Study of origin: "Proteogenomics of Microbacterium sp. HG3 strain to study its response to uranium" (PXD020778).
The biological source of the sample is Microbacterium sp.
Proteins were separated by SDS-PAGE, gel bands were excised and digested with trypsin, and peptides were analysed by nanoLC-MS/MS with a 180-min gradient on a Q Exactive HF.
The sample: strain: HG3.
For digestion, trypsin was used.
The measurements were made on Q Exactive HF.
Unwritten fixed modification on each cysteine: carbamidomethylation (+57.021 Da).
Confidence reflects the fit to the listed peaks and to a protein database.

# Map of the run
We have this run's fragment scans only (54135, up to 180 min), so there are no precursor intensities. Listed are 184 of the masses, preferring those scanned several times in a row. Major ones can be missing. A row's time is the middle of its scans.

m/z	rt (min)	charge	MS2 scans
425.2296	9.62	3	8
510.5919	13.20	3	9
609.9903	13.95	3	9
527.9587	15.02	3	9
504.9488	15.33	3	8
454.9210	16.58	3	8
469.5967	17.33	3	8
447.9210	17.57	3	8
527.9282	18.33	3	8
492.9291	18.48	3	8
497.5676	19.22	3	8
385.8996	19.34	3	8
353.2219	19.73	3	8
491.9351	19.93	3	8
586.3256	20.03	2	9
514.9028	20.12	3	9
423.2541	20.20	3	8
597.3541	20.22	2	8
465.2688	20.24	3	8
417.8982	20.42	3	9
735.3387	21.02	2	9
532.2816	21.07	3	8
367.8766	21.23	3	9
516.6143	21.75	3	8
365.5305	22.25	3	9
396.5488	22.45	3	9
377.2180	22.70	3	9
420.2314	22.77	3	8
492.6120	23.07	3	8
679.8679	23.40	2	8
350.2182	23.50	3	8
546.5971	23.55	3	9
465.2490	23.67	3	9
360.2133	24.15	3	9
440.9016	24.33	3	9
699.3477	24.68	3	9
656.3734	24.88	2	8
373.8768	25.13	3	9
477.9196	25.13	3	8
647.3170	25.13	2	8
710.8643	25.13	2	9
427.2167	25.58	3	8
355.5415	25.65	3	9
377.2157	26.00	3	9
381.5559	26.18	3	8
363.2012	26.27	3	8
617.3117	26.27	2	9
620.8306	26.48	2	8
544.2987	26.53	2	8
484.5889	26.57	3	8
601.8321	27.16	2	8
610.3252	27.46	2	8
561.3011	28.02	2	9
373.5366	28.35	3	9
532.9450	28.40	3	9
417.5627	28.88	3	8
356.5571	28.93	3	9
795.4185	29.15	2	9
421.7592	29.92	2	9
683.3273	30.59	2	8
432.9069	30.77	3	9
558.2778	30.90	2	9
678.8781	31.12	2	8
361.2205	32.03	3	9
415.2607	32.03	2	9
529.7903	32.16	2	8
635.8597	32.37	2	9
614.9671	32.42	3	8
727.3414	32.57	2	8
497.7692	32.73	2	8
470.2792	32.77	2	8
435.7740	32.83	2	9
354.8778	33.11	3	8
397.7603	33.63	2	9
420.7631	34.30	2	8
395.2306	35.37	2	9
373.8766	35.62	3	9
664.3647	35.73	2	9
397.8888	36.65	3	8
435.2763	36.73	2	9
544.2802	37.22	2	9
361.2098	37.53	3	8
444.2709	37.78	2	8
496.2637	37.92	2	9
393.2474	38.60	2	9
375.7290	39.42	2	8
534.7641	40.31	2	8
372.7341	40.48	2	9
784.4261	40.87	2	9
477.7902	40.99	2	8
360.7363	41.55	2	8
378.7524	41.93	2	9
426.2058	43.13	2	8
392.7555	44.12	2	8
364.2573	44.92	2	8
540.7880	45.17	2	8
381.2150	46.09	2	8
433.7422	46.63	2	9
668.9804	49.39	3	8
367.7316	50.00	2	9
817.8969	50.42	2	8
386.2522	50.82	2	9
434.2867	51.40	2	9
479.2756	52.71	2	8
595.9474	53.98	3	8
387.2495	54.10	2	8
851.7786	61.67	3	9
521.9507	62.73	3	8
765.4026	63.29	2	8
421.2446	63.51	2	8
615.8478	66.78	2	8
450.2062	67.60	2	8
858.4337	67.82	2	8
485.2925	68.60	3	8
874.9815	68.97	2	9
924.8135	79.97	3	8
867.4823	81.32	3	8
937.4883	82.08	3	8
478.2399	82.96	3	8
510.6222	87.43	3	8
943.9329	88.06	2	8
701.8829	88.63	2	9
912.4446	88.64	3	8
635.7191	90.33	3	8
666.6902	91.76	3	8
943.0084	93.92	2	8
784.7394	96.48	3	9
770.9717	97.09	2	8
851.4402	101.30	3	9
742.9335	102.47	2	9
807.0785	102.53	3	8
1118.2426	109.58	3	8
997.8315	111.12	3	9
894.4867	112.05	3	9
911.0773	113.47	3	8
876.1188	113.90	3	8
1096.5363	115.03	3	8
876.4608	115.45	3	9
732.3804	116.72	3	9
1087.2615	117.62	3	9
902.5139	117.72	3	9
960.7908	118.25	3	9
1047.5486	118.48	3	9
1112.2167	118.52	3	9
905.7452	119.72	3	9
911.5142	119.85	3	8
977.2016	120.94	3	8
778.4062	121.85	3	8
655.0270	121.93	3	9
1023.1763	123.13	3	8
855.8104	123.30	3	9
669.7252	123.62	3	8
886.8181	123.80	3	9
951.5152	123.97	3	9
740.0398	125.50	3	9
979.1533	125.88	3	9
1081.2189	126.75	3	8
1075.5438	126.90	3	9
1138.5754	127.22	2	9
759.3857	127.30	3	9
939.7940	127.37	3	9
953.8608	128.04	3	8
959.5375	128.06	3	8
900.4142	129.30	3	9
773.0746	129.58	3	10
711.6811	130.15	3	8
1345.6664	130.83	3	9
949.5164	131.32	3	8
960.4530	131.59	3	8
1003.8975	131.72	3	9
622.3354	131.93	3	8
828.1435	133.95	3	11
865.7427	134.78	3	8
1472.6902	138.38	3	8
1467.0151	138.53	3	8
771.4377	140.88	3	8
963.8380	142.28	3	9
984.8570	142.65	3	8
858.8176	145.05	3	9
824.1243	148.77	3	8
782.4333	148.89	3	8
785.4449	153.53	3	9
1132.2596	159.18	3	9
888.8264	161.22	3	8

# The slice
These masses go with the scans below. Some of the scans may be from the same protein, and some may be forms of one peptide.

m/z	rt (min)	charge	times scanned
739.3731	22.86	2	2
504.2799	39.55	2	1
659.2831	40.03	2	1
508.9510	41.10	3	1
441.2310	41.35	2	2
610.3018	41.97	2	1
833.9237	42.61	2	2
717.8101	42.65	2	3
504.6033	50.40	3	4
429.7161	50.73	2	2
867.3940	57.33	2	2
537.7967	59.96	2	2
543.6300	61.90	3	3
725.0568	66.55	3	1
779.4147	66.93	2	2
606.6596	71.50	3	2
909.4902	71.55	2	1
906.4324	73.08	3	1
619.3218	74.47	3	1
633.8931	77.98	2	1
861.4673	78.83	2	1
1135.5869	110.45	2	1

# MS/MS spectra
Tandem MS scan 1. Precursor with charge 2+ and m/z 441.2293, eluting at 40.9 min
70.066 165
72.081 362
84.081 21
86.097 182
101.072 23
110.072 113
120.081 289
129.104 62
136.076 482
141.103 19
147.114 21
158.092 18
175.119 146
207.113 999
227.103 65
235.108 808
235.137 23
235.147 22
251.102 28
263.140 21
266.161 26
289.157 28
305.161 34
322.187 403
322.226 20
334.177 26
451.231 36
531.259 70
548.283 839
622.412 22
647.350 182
Peptide: AYVPEFR
Match confidence: 99%
Also possible: nothing close
Fragment ions:
- immonium P, 70.066
- immonium V, 72.081
- immonium F, 120.081
- immonium Y, 136.076
- y1-NH3, 158.092
- y1, 175.119
- a2, 207.113
- internal-PE, 227.103
- b2, 235.108
- internal-YV, 263.140
- y2-NH3, 305.161
- y2, 322.187
- b3, 334.177
- y3, 451.231
- y4-NH3, 531.259
- y4, 548.283
- y5, 647.350

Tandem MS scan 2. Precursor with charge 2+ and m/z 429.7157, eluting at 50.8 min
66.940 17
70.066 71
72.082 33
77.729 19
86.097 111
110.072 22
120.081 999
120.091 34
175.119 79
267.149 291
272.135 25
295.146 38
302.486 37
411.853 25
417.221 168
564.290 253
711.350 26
Peptide: FFFGANR
Match confidence: 99%
Also possible: nothing close
Fragment ions:
- immonium F, 120.081
- y1, 175.119
- a2, 267.149
- y2-NH3, 272.135
- b2, 295.146
- y4, 417.221
- y5, 564.290

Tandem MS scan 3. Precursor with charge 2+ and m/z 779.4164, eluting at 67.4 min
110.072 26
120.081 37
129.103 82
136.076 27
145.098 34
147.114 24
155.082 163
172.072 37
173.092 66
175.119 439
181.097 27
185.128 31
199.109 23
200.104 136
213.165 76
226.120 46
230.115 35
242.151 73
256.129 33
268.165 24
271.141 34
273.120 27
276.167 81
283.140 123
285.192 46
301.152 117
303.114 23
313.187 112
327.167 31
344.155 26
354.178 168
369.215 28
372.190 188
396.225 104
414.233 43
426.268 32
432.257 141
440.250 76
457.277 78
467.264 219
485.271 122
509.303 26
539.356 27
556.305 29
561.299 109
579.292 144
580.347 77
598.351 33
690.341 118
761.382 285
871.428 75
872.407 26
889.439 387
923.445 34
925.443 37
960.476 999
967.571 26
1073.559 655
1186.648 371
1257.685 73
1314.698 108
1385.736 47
Peptide: ATAGALLAQAEEGVTR
Match confidence: 99%
Also possible: nothing close
Fragment ions:
- a2, 145.098
- b2-H2O, 155.082
- b2, 173.092
- y1, 175.119
- internal-AL, 185.128
- internal-AQ, 200.104
- b3-H2O, 226.120
- internal-TAG, 230.115
- internal-GAL, 242.151
- internal-AQA, 271.141
- y2, 276.167
- b4-H2O, 283.140
- b4, 301.152
- internal-LAQ, 313.187
- b5-H2O, 354.178
- b5, 372.190
- internal-LLAQ, 426.268
- y4, 432.257
- a6, 457.277
- b6-H2O, 467.264
- b6, 485.271
- y5, 561.299
- b7-H2O, 580.347
- b7, 598.351
- y6, 690.341
- y7, 761.382
- y8-H2O, 871.428
- y8-NH3, 872.407
- y8, 889.439
- y9, 960.476
- y10, 1073.559
- y11, 1186.648
- y12, 1257.685
- y13, 1314.698
- y14, 1385.736

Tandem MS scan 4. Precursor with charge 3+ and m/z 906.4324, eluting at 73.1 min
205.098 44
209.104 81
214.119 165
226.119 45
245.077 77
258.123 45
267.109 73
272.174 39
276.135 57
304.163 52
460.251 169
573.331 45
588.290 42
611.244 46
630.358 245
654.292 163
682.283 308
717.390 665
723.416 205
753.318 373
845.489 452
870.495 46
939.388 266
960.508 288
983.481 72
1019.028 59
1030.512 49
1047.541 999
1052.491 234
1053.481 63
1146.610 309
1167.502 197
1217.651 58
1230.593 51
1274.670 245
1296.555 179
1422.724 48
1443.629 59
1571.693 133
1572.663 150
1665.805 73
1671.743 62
Peptide: AAASDEHAWIDEFGAVSDKSGLGVER
Match confidence: 99%
Also possible: nothing close
Fragment ions:
- internal-FG, 205.098
- internal-HA, 209.104
- b3, 214.119
- internal-DE, 245.077
- internal-AW, 258.123
- internal-EH, 267.109
- internal-FGA, 276.135
- y2, 304.163
- y4, 460.251
- y5, 573.331
- y6, 630.358
- b7, 682.283
- y7, 717.390
- b8, 753.318
- y8, 845.489
- b9, 939.388
- y9, 960.508
- y10-NH3, 1030.512
- y10, 1047.541
- b10, 1052.491
- y11, 1146.610
- b11, 1167.502
- y12, 1217.651
- y13, 1274.670
- b12, 1296.555
- b13, 1443.629
- b15, 1571.693
- y16, 1665.805

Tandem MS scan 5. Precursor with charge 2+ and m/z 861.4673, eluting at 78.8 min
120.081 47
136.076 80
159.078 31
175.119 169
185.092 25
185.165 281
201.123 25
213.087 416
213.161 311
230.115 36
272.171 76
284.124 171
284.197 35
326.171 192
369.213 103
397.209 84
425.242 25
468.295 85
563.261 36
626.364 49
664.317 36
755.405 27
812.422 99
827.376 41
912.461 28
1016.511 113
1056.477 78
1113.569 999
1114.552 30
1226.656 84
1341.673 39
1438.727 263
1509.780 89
Peptide: VIAPDLPGFGESAPVPR
Match confidence: 99%
Also possible: nothing close
Fragment ions:
- immonium F, 120.081
- internal-SA, 159.078
- y1, 175.119
- internal-PD-CO, 185.092
- a2, 185.165
- internal-PD, 213.087
- b2, 213.161
- y2, 272.171
- internal-APD, 284.124
- b3, 284.197
- internal-PDL, 326.171
- internal-IAPD, 397.209
- y4, 468.295
- y6, 626.364
- y7, 755.405
- y8, 812.422
- y10, 1016.511
- y11, 1113.569
- y12, 1226.656
- y13, 1341.673
- y14, 1438.727
- y15, 1509.780
Probably co-isolated: VLAHADFASIGTNDLTQYTMAADR (3+, m/z 861.08): y5 563.261, y7 827.376, b9 912.461, y9 1056.477

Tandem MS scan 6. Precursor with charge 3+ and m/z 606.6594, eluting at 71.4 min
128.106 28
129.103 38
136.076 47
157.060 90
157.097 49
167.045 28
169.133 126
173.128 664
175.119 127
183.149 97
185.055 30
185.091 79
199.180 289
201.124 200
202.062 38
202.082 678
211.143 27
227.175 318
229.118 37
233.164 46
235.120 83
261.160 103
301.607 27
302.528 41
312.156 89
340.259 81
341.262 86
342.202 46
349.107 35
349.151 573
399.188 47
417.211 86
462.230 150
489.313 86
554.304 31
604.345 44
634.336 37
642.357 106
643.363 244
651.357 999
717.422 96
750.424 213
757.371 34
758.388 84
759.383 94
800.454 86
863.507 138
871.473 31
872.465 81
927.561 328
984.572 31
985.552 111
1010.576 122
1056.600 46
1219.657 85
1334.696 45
Peptide: SLSPVDYEPILDSVRK
Match confidence: 50%
Also possible: SISPVDYEPILDSVRK 50%
Leucine and isoleucine cannot be told apart here.
Fragment ions under the best match:
- y1-H2O, 129.103
- immonium Y, 136.076
- a2, 173.128
- b2, 201.124
- internal-PVD, 312.156
- internal-ILD, 342.202
- internal-SPVD, 399.188
- y4, 489.313
- y5, 604.345
- y6, 717.422
- y8, 927.561
- y9, 1056.600
- y10, 1219.657
- y11, 1334.696

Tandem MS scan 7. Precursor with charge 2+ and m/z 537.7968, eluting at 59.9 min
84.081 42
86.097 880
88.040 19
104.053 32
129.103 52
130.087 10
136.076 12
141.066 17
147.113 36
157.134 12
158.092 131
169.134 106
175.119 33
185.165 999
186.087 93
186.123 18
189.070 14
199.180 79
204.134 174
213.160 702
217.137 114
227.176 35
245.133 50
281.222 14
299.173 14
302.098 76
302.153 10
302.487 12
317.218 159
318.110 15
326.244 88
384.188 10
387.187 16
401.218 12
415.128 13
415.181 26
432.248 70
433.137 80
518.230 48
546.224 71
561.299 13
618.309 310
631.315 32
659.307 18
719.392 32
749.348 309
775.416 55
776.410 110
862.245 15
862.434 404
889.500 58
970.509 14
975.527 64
Peptide: VLLMGEDIGK
Match confidence: 99%
Also possible: nothing close
Fragment ions:
- immonium K-NH3, 84.081
- immonium L/I, 86.097
- immonium D, 88.040
- immonium M, 104.053
- y1-H2O, 129.103
- y1-NH3, 130.087
- y1, 147.113
- a2, 185.165
- y2-H2O, 186.123
- internal-MG, 189.070
- internal-LL-CO, 199.180
- y2, 204.134
- b2, 213.160
- internal-LM-CO, 217.137
- internal-LL, 227.176
- internal-LM, 245.133
- internal-GED, 302.098
- internal-LMG, 302.153
- y3, 317.218
- internal-MGE, 318.110
- b3, 326.244
- internal-GEDI, 415.181
- y4, 432.248
- internal-MGED, 433.137
- y6, 618.309
- y7, 749.348
- y8, 862.434
- y9, 975.527

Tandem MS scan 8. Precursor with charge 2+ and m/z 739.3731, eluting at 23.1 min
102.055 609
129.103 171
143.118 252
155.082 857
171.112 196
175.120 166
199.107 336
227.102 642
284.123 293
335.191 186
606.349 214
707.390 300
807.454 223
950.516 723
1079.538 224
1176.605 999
Peptide: ATEPESGVTTGISTK
Match confidence: 90%
Also possible: nothing close
Fragment ions:
- immonium E, 102.055
- y1-H2O, 129.103
- internal-GI-CO, 143.118
- b2-H2O, 155.082
- internal-GI, 171.112
- internal-EP-CO, 199.107
- internal-EP, 227.102
- b3-H2O, 284.123
- y3, 335.191
- y6, 606.349
- y7, 707.390
- y10, 950.516
- y11, 1079.538
- y12, 1176.605

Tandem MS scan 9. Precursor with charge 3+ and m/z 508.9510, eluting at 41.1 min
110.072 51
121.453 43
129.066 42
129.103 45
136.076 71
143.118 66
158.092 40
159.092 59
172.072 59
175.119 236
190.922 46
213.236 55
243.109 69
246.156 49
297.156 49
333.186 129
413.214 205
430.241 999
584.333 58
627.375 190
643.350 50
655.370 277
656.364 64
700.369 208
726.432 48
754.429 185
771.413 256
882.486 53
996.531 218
Peptide: IRWQAVAGNVPSAR
Match confidence: 99%
Also possible: nothing close
Fragment ions:
- internal-AG, 129.066
- y1-NH3, 158.092
- immonium W, 159.092
- internal-GN, 172.072
- y1, 175.119
- internal-AGN, 243.109
- y2, 246.156
- y3, 333.186
- y4-NH3, 413.214
- y4, 430.241
- b4, 584.333
- a5, 627.375
- y6, 643.350
- b5, 655.370
- y7, 700.369
- b6, 754.429
- y8, 771.413
- b8, 882.486
- b9, 996.531

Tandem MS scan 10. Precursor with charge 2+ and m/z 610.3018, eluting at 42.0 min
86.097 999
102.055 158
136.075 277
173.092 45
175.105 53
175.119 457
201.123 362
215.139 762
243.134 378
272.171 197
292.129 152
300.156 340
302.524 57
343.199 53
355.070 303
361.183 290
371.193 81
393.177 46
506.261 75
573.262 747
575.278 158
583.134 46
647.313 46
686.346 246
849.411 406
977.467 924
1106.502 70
Peptide: LEGAYLPDADR
Match confidence: 99%
Also possible: nothing close
Fragment ions:
- immonium L/I, 86.097
- immonium E, 102.055
- immonium Y, 136.075
- y1, 175.119
- a2, 215.139
- b2, 243.134
- internal-GAY, 292.129
- b3, 300.156
- a4, 343.199
- y3, 361.183
- b4, 371.193
- y5, 573.262
- y6, 686.346
- y7, 849.411
- y9, 977.467
- y10, 1106.502

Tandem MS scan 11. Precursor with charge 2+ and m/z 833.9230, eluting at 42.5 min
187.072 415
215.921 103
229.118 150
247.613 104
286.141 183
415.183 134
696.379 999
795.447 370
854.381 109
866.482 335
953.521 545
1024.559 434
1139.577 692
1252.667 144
Peptide: GEVELDASAVPLHSSR
Match confidence: 99%
Also possible: nothing close
Fragment ions:
- b2, 187.072
- internal-EV, 229.118
- b3, 286.141
- b4, 415.183
- y6, 696.379
- y7, 795.447
- b9-H2O, 854.381
- y8, 866.482
- y9, 953.521
- y10, 1024.559
- y11, 1139.577
- y12, 1252.667

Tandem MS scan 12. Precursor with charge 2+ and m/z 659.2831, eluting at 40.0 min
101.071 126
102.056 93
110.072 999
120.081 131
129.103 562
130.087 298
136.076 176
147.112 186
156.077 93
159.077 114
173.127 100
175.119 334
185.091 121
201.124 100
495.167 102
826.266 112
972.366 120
Peptide: TGETFSEDEFR
Match confidence: 60%
Also possible: something else 40%
Fragment ions:
- immonium E, 102.056
- immonium F, 120.081
- b2, 159.077
- y1, 175.119

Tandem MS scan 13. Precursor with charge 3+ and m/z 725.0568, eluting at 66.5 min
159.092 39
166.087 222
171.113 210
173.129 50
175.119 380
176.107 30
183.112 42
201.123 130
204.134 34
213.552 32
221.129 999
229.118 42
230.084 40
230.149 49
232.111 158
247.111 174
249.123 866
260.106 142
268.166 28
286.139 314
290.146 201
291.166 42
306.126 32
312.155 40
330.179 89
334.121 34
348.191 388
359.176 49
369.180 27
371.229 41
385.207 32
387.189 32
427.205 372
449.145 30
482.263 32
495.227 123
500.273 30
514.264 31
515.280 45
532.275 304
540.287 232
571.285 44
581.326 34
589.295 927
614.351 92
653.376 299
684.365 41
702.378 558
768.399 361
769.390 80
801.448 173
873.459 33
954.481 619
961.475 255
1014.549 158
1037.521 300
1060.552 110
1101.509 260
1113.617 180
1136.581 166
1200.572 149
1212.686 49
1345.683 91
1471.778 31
Peptide: GIDLTVTKGEVVCVIGPSGSGK
Match confidence: 98%
Also possible: nothing close
Fragment ions:
- y4-NH3^2, 166.087
- b2, 171.113
- y2, 204.134
- internal-IGP, 268.166
- b3, 286.139
- y3, 291.166
- y4-H2O, 330.179
- y4, 348.191
- internal-VVC, 359.176
- internal-GEVV, 385.207
- b5-H2O, 482.263
- b5, 500.273
- y6-H2O, 514.264
- y6, 532.275
- y7-H2O, 571.285
- b6-H2O, 581.326
- y7, 589.295
- y8-H2O, 684.365
- y8, 702.378
- y9, 801.448
- y10, 961.475
- b10, 1014.549
- y11, 1060.552
- b11, 1113.617
- b12, 1212.686
- y14, 1345.683
- b14, 1471.778

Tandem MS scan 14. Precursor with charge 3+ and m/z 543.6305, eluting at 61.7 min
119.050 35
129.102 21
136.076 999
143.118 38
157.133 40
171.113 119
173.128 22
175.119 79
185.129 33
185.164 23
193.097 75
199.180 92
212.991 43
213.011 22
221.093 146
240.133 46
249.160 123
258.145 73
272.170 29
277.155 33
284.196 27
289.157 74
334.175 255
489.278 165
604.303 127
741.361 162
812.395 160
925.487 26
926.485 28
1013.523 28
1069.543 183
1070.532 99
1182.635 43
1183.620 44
Peptide: IGYLIGSLAHDSINR
Match confidence: 99%
Also possible: nothing close
Fragment ions:
- immonium Y, 136.076
- a2, 143.118
- internal-LA-CO, 157.133
- b2, 171.113
- y1, 175.119
- internal-LA, 185.129
- internal-GY-CO, 193.097
- internal-GY, 221.093
- internal-IGS-H2O, 240.133
- internal-YL-CO, 249.160
- internal-IGS, 258.145
- internal-YL, 277.155
- internal-LIG, 284.196
- y2, 289.157
- b3, 334.175
- y4, 489.278
- y5, 604.303
- y6, 741.361
- y7, 812.395
- y8, 925.487
- y8 iso1, 926.485
- y10, 1069.543
- y11, 1182.635

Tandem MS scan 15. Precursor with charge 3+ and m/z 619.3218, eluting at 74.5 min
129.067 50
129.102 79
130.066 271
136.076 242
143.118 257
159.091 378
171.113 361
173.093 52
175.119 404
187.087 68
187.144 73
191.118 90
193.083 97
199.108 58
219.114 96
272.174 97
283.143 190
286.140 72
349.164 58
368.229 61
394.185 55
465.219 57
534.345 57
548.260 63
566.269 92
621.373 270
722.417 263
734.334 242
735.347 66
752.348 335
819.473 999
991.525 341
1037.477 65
Peptide: AQHGATWIGDPTSFVLR
Match confidence: 99%
Also possible: nothing close
Fragment ions:
- internal-GA, 129.067
- internal-IG-CO, 143.118
- immonium W, 159.091
- internal-IG, 171.113
- internal-AT, 173.093
- y1, 175.119
- internal-PT, 199.108
- internal-IGD, 286.140
- b4, 394.185
- b5, 465.219
- y4, 534.345
- b6-H2O, 548.260
- b6, 566.269
- y5, 621.373
- y6, 722.417
- b7-H2O, 734.334
- b14^2, 735.347
- b7, 752.348
- y7, 819.473
- y9, 991.525
- b10, 1037.477

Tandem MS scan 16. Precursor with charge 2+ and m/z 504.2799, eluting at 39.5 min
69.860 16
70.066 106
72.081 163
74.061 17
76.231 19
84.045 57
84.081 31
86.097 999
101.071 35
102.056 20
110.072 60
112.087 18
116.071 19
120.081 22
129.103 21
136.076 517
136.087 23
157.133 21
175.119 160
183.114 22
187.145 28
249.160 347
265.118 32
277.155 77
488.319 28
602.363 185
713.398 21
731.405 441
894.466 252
Peptide: IYENSLLR
Match confidence: 99%
Also possible: nothing close
Fragment ions:
- immonium E-H2O, 84.045
- immonium L/I, 86.097
- immonium E, 102.056
- immonium R-NH3, 112.087
- immonium Y, 136.076
- y1, 175.119
- a2, 249.160
- b2, 277.155
- y4, 488.319
- y5, 602.363
- y6-H2O, 713.398
- y6, 731.405
- y7, 894.466

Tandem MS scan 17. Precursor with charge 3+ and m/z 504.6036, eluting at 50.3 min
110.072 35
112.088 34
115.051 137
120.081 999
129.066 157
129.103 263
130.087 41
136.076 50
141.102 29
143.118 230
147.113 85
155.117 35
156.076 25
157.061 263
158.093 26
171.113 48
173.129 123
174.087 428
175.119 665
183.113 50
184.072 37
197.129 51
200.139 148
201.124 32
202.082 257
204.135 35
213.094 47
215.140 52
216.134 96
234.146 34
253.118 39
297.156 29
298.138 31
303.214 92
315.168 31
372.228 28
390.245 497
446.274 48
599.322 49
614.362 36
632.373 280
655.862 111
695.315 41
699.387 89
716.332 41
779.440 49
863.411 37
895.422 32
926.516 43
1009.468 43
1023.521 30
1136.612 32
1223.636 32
Peptide: NSLDRFFEISKR
Match confidence: 99%
Also possible: nothing close
Fragment ions:
- immonium R-NH3, 112.088
- immonium F, 120.081
- y1-NH3, 158.093
- internal-SL-CO, 173.129
- a2, 174.087
- y1, 175.119
- internal-SL-H2O, 183.113
- b2-H2O, 184.072
- internal-SL, 201.124
- b2, 202.082
- internal-SK, 216.134
- b3-H2O, 297.156
- b3-NH3, 298.138
- y2, 303.214
- b3, 315.168
- y3, 390.245
- y9^2, 599.322
- y5-H2O, 614.362
- y5, 632.373
- y10^2, 655.862
- y11^2, 699.387
- b6-NH3, 716.332
- y6, 779.440
- b7-NH3, 863.411
- y7, 926.516
- b8, 1009.468

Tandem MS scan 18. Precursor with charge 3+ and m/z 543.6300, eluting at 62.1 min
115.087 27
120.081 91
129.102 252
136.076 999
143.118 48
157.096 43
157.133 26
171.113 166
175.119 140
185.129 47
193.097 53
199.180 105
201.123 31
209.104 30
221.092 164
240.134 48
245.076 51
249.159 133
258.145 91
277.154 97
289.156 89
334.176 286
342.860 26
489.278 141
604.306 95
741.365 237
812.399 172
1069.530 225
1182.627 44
The same precursor as scan 14 and at about the same time. Shared peaks include that scan's b3, y1, y4, y5, y6, y7, y10 and y11.
Peptide: IGYLIGSLAHDSINR
Match confidence: 99%
Also possible: nothing close
Fragment ions:
- immonium Y, 136.076
- a2, 143.118
- internal-LA-CO, 157.133
- b2, 171.113
- y1, 175.119
- internal-LA, 185.129
- internal-GY-CO, 193.097
- internal-SL, 201.123
- internal-AH, 209.104
- internal-GY, 221.092
- internal-IGS-H2O, 240.134
- internal-YL-CO, 249.159
- internal-IGS, 258.145
- internal-YL, 277.154
- b3, 334.176
- y4, 489.278
- y5, 604.306
- y6, 741.365
- y7, 812.399
- y10, 1069.530
- y11, 1182.627

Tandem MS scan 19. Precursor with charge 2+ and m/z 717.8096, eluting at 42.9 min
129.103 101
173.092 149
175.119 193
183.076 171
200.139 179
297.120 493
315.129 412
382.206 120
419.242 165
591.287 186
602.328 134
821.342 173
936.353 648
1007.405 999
Peptide: EANLADDN[Deamidated]GDFPR
Match confidence: 98%
Also possible: nothing close
Fragment ions:
- a2, 173.092
- y1, 175.119
- b2-H2O, 183.076
- b3-H2O, 297.120
- b3, 315.129
- y3, 419.242
- y5, 591.287
- y7, 821.342
- y9, 1007.405

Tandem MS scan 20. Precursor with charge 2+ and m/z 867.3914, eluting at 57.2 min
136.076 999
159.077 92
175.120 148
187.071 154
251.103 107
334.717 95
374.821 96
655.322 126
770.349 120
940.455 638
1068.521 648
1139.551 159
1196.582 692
Peptide: GEYSTGAGAGIDVYSMR
Match confidence: 99%
Also possible: nothing close
Fragment ions:
- immonium Y, 136.076
- a2, 159.077
- y1, 175.120
- b2, 187.071
- internal-YS, 251.103
- y5, 655.322
- y6, 770.349
- y8, 940.455
- y10, 1068.521
- y11, 1139.551
- y12, 1196.582

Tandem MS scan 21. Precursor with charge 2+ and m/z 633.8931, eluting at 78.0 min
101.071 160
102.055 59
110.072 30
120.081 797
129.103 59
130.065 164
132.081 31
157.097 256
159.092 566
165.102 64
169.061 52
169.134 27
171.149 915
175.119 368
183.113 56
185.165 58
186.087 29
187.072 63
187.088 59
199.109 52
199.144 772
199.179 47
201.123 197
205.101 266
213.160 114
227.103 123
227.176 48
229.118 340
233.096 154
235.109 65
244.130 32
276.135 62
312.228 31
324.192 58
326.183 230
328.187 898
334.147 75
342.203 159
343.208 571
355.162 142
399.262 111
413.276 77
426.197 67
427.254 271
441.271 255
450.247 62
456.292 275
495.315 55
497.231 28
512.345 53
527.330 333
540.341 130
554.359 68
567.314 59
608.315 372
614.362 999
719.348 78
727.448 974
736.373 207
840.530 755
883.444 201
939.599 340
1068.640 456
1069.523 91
Peptide: VVEVLLSAIPAR
Match confidence: 99%
Also possible: nothing close
Fragment ions:
- immonium E, 102.055
- a2, 171.149
- y1, 175.119
- internal-LS-H2O, 183.113
- internal-VL-CO, 185.165
- b2, 199.144
- internal-LL-CO, 199.179
- internal-LS, 201.123
- internal-VL, 213.160
- internal-LL, 227.176
- internal-VE, 229.118
- internal-EVL-H2O, 324.192
- y3-NH3, 326.183
- b3, 328.187
- internal-EVL, 342.203
- y3, 343.208
- a4, 399.262
- internal-VLLS, 413.276
- b4, 427.254
- internal-VEVL, 441.271
- y4, 456.292
- a5, 512.345
- y5, 527.330
- b5, 540.341
- y6, 614.362
- y7, 727.448
- y8, 840.530
- y9, 939.599
- y10, 1068.640

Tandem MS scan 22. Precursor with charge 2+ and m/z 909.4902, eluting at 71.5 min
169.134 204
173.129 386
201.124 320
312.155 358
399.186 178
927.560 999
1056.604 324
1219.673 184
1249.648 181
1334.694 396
Peptide: SLSPVDYEPILDSVRK
Match confidence: 45%
Also possible: SISPVDYEPILDSVRK 45%
Leucine and isoleucine cannot be told apart here.
Fragment ions under the best match:
- a2, 173.129
- b2, 201.124
- internal-PVD, 312.155
- internal-SPVD, 399.186
- y8, 927.560
- y9, 1056.604
- y10, 1219.673
- y11, 1334.694

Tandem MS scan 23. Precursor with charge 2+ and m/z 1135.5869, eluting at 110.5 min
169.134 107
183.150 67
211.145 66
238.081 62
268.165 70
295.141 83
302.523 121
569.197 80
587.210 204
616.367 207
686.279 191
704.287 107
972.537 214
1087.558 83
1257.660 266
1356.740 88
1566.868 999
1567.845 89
Peptide: EAGMTDVPIVGIDGIADGLEAVK
Match confidence: 90%
Also possible: nothing close
Fragment ions:
- internal-PI-CO, 183.150
- internal-PI, 211.145
- b6-H2O, 587.210
- y6, 616.367
- b7-H2O, 686.279
- b7, 704.287
- y10, 972.537
- y11, 1087.558
- y13, 1257.660
- y14, 1356.740
- y16, 1566.868

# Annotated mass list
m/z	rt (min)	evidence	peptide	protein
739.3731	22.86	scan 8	ATEPESGVTTGISTK	APC family permease (A0AAJ5V9Y1)
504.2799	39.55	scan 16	IYENSLLR	ABC transporter permease (A0ACD4B5Q7)
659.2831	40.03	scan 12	TGETFSEDEFR (uncertain)	-
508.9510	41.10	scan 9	IRWQAVAGNVPSAR	-
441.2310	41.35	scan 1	AYVPEFR	Amidinotransferase (A0A4Y4BAQ2)
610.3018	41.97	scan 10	LEGAYLPDADR	2-oxoisovalerate dehydrogenase subunit beta (A0A4Y4B4M5)
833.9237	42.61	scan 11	GEVELDASAVPLHSSR	2-oxoisovalerate dehydrogenase subunit beta (A0A4Y4B4M5)
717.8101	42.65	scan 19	EANLADDN[Deamidated]GDFPR	NCS2 family permease (A0ACD4B9J7)
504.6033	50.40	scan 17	NSLDRFFEISKR	NCS2 family permease (A0ACD4B9J7)
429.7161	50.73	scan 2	FFFGANR	-
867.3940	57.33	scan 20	GEYSTGAGAGIDVYSMR	-
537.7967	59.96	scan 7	VLLMGEDIGK	2-oxoisovalerate dehydrogenase subunit beta (A0A4Y4B4M5)
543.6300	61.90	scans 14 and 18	IGYLIGSLAHDSINR	-
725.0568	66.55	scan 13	GIDLTVTKGEVVCVIGPSGSGK	Amino acid ABC transporter ATP-binding protein (A0ACD4B802)
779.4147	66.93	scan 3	ATAGALLAQAEEGVTR	-
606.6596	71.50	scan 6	SLSPVDYEPILDSVRK (I or L uncertain)	2-oxoisovalerate dehydrogenase subunit beta (A0A4Y4B4M5)
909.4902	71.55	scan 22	SLSPVDYEPILDSVRK (I or L uncertain)	2-oxoisovalerate dehydrogenase subunit beta (A0A4Y4B4M5)
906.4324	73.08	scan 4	AAASDEHAWIDEFGAVSDKSGLGVER	-
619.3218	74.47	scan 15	AQHGATWIGDPTSFVLR	-
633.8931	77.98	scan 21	VVEVLLSAIPAR	ABC transporter permease (A0ACD4B5Q7)
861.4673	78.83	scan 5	VIAPDLPGFGESAPVPR	-
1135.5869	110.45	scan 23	EAGMTDVPIVGIDGIADGLEAVK	-

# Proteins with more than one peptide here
- Scans 6, 7, 10, 11 and 22: 4 peptides of 2-oxoisovalerate dehydrogenase subunit beta (F6W70_00385, A0A4Y4B4M5, Microbacterium maritypicum). These scans cover residues 26-35, 183-198, 239-254 and 305-315 of its 326 residues.
- Scans 16 and 21: 2 peptides of ABC transporter permease (NMQ05_16620, A0ACD4B5Q7, Microbacterium maritypicum). These scans cover residues 178-189 and 342-349 of its 362 residues.
- Scans 17 and 19: 2 peptides of NCS2 family permease (NMQ05_05490, A0ACD4B9J7, Microbacterium maritypicum). These scans cover residues 15-26 and 317-329 of its 491 residues.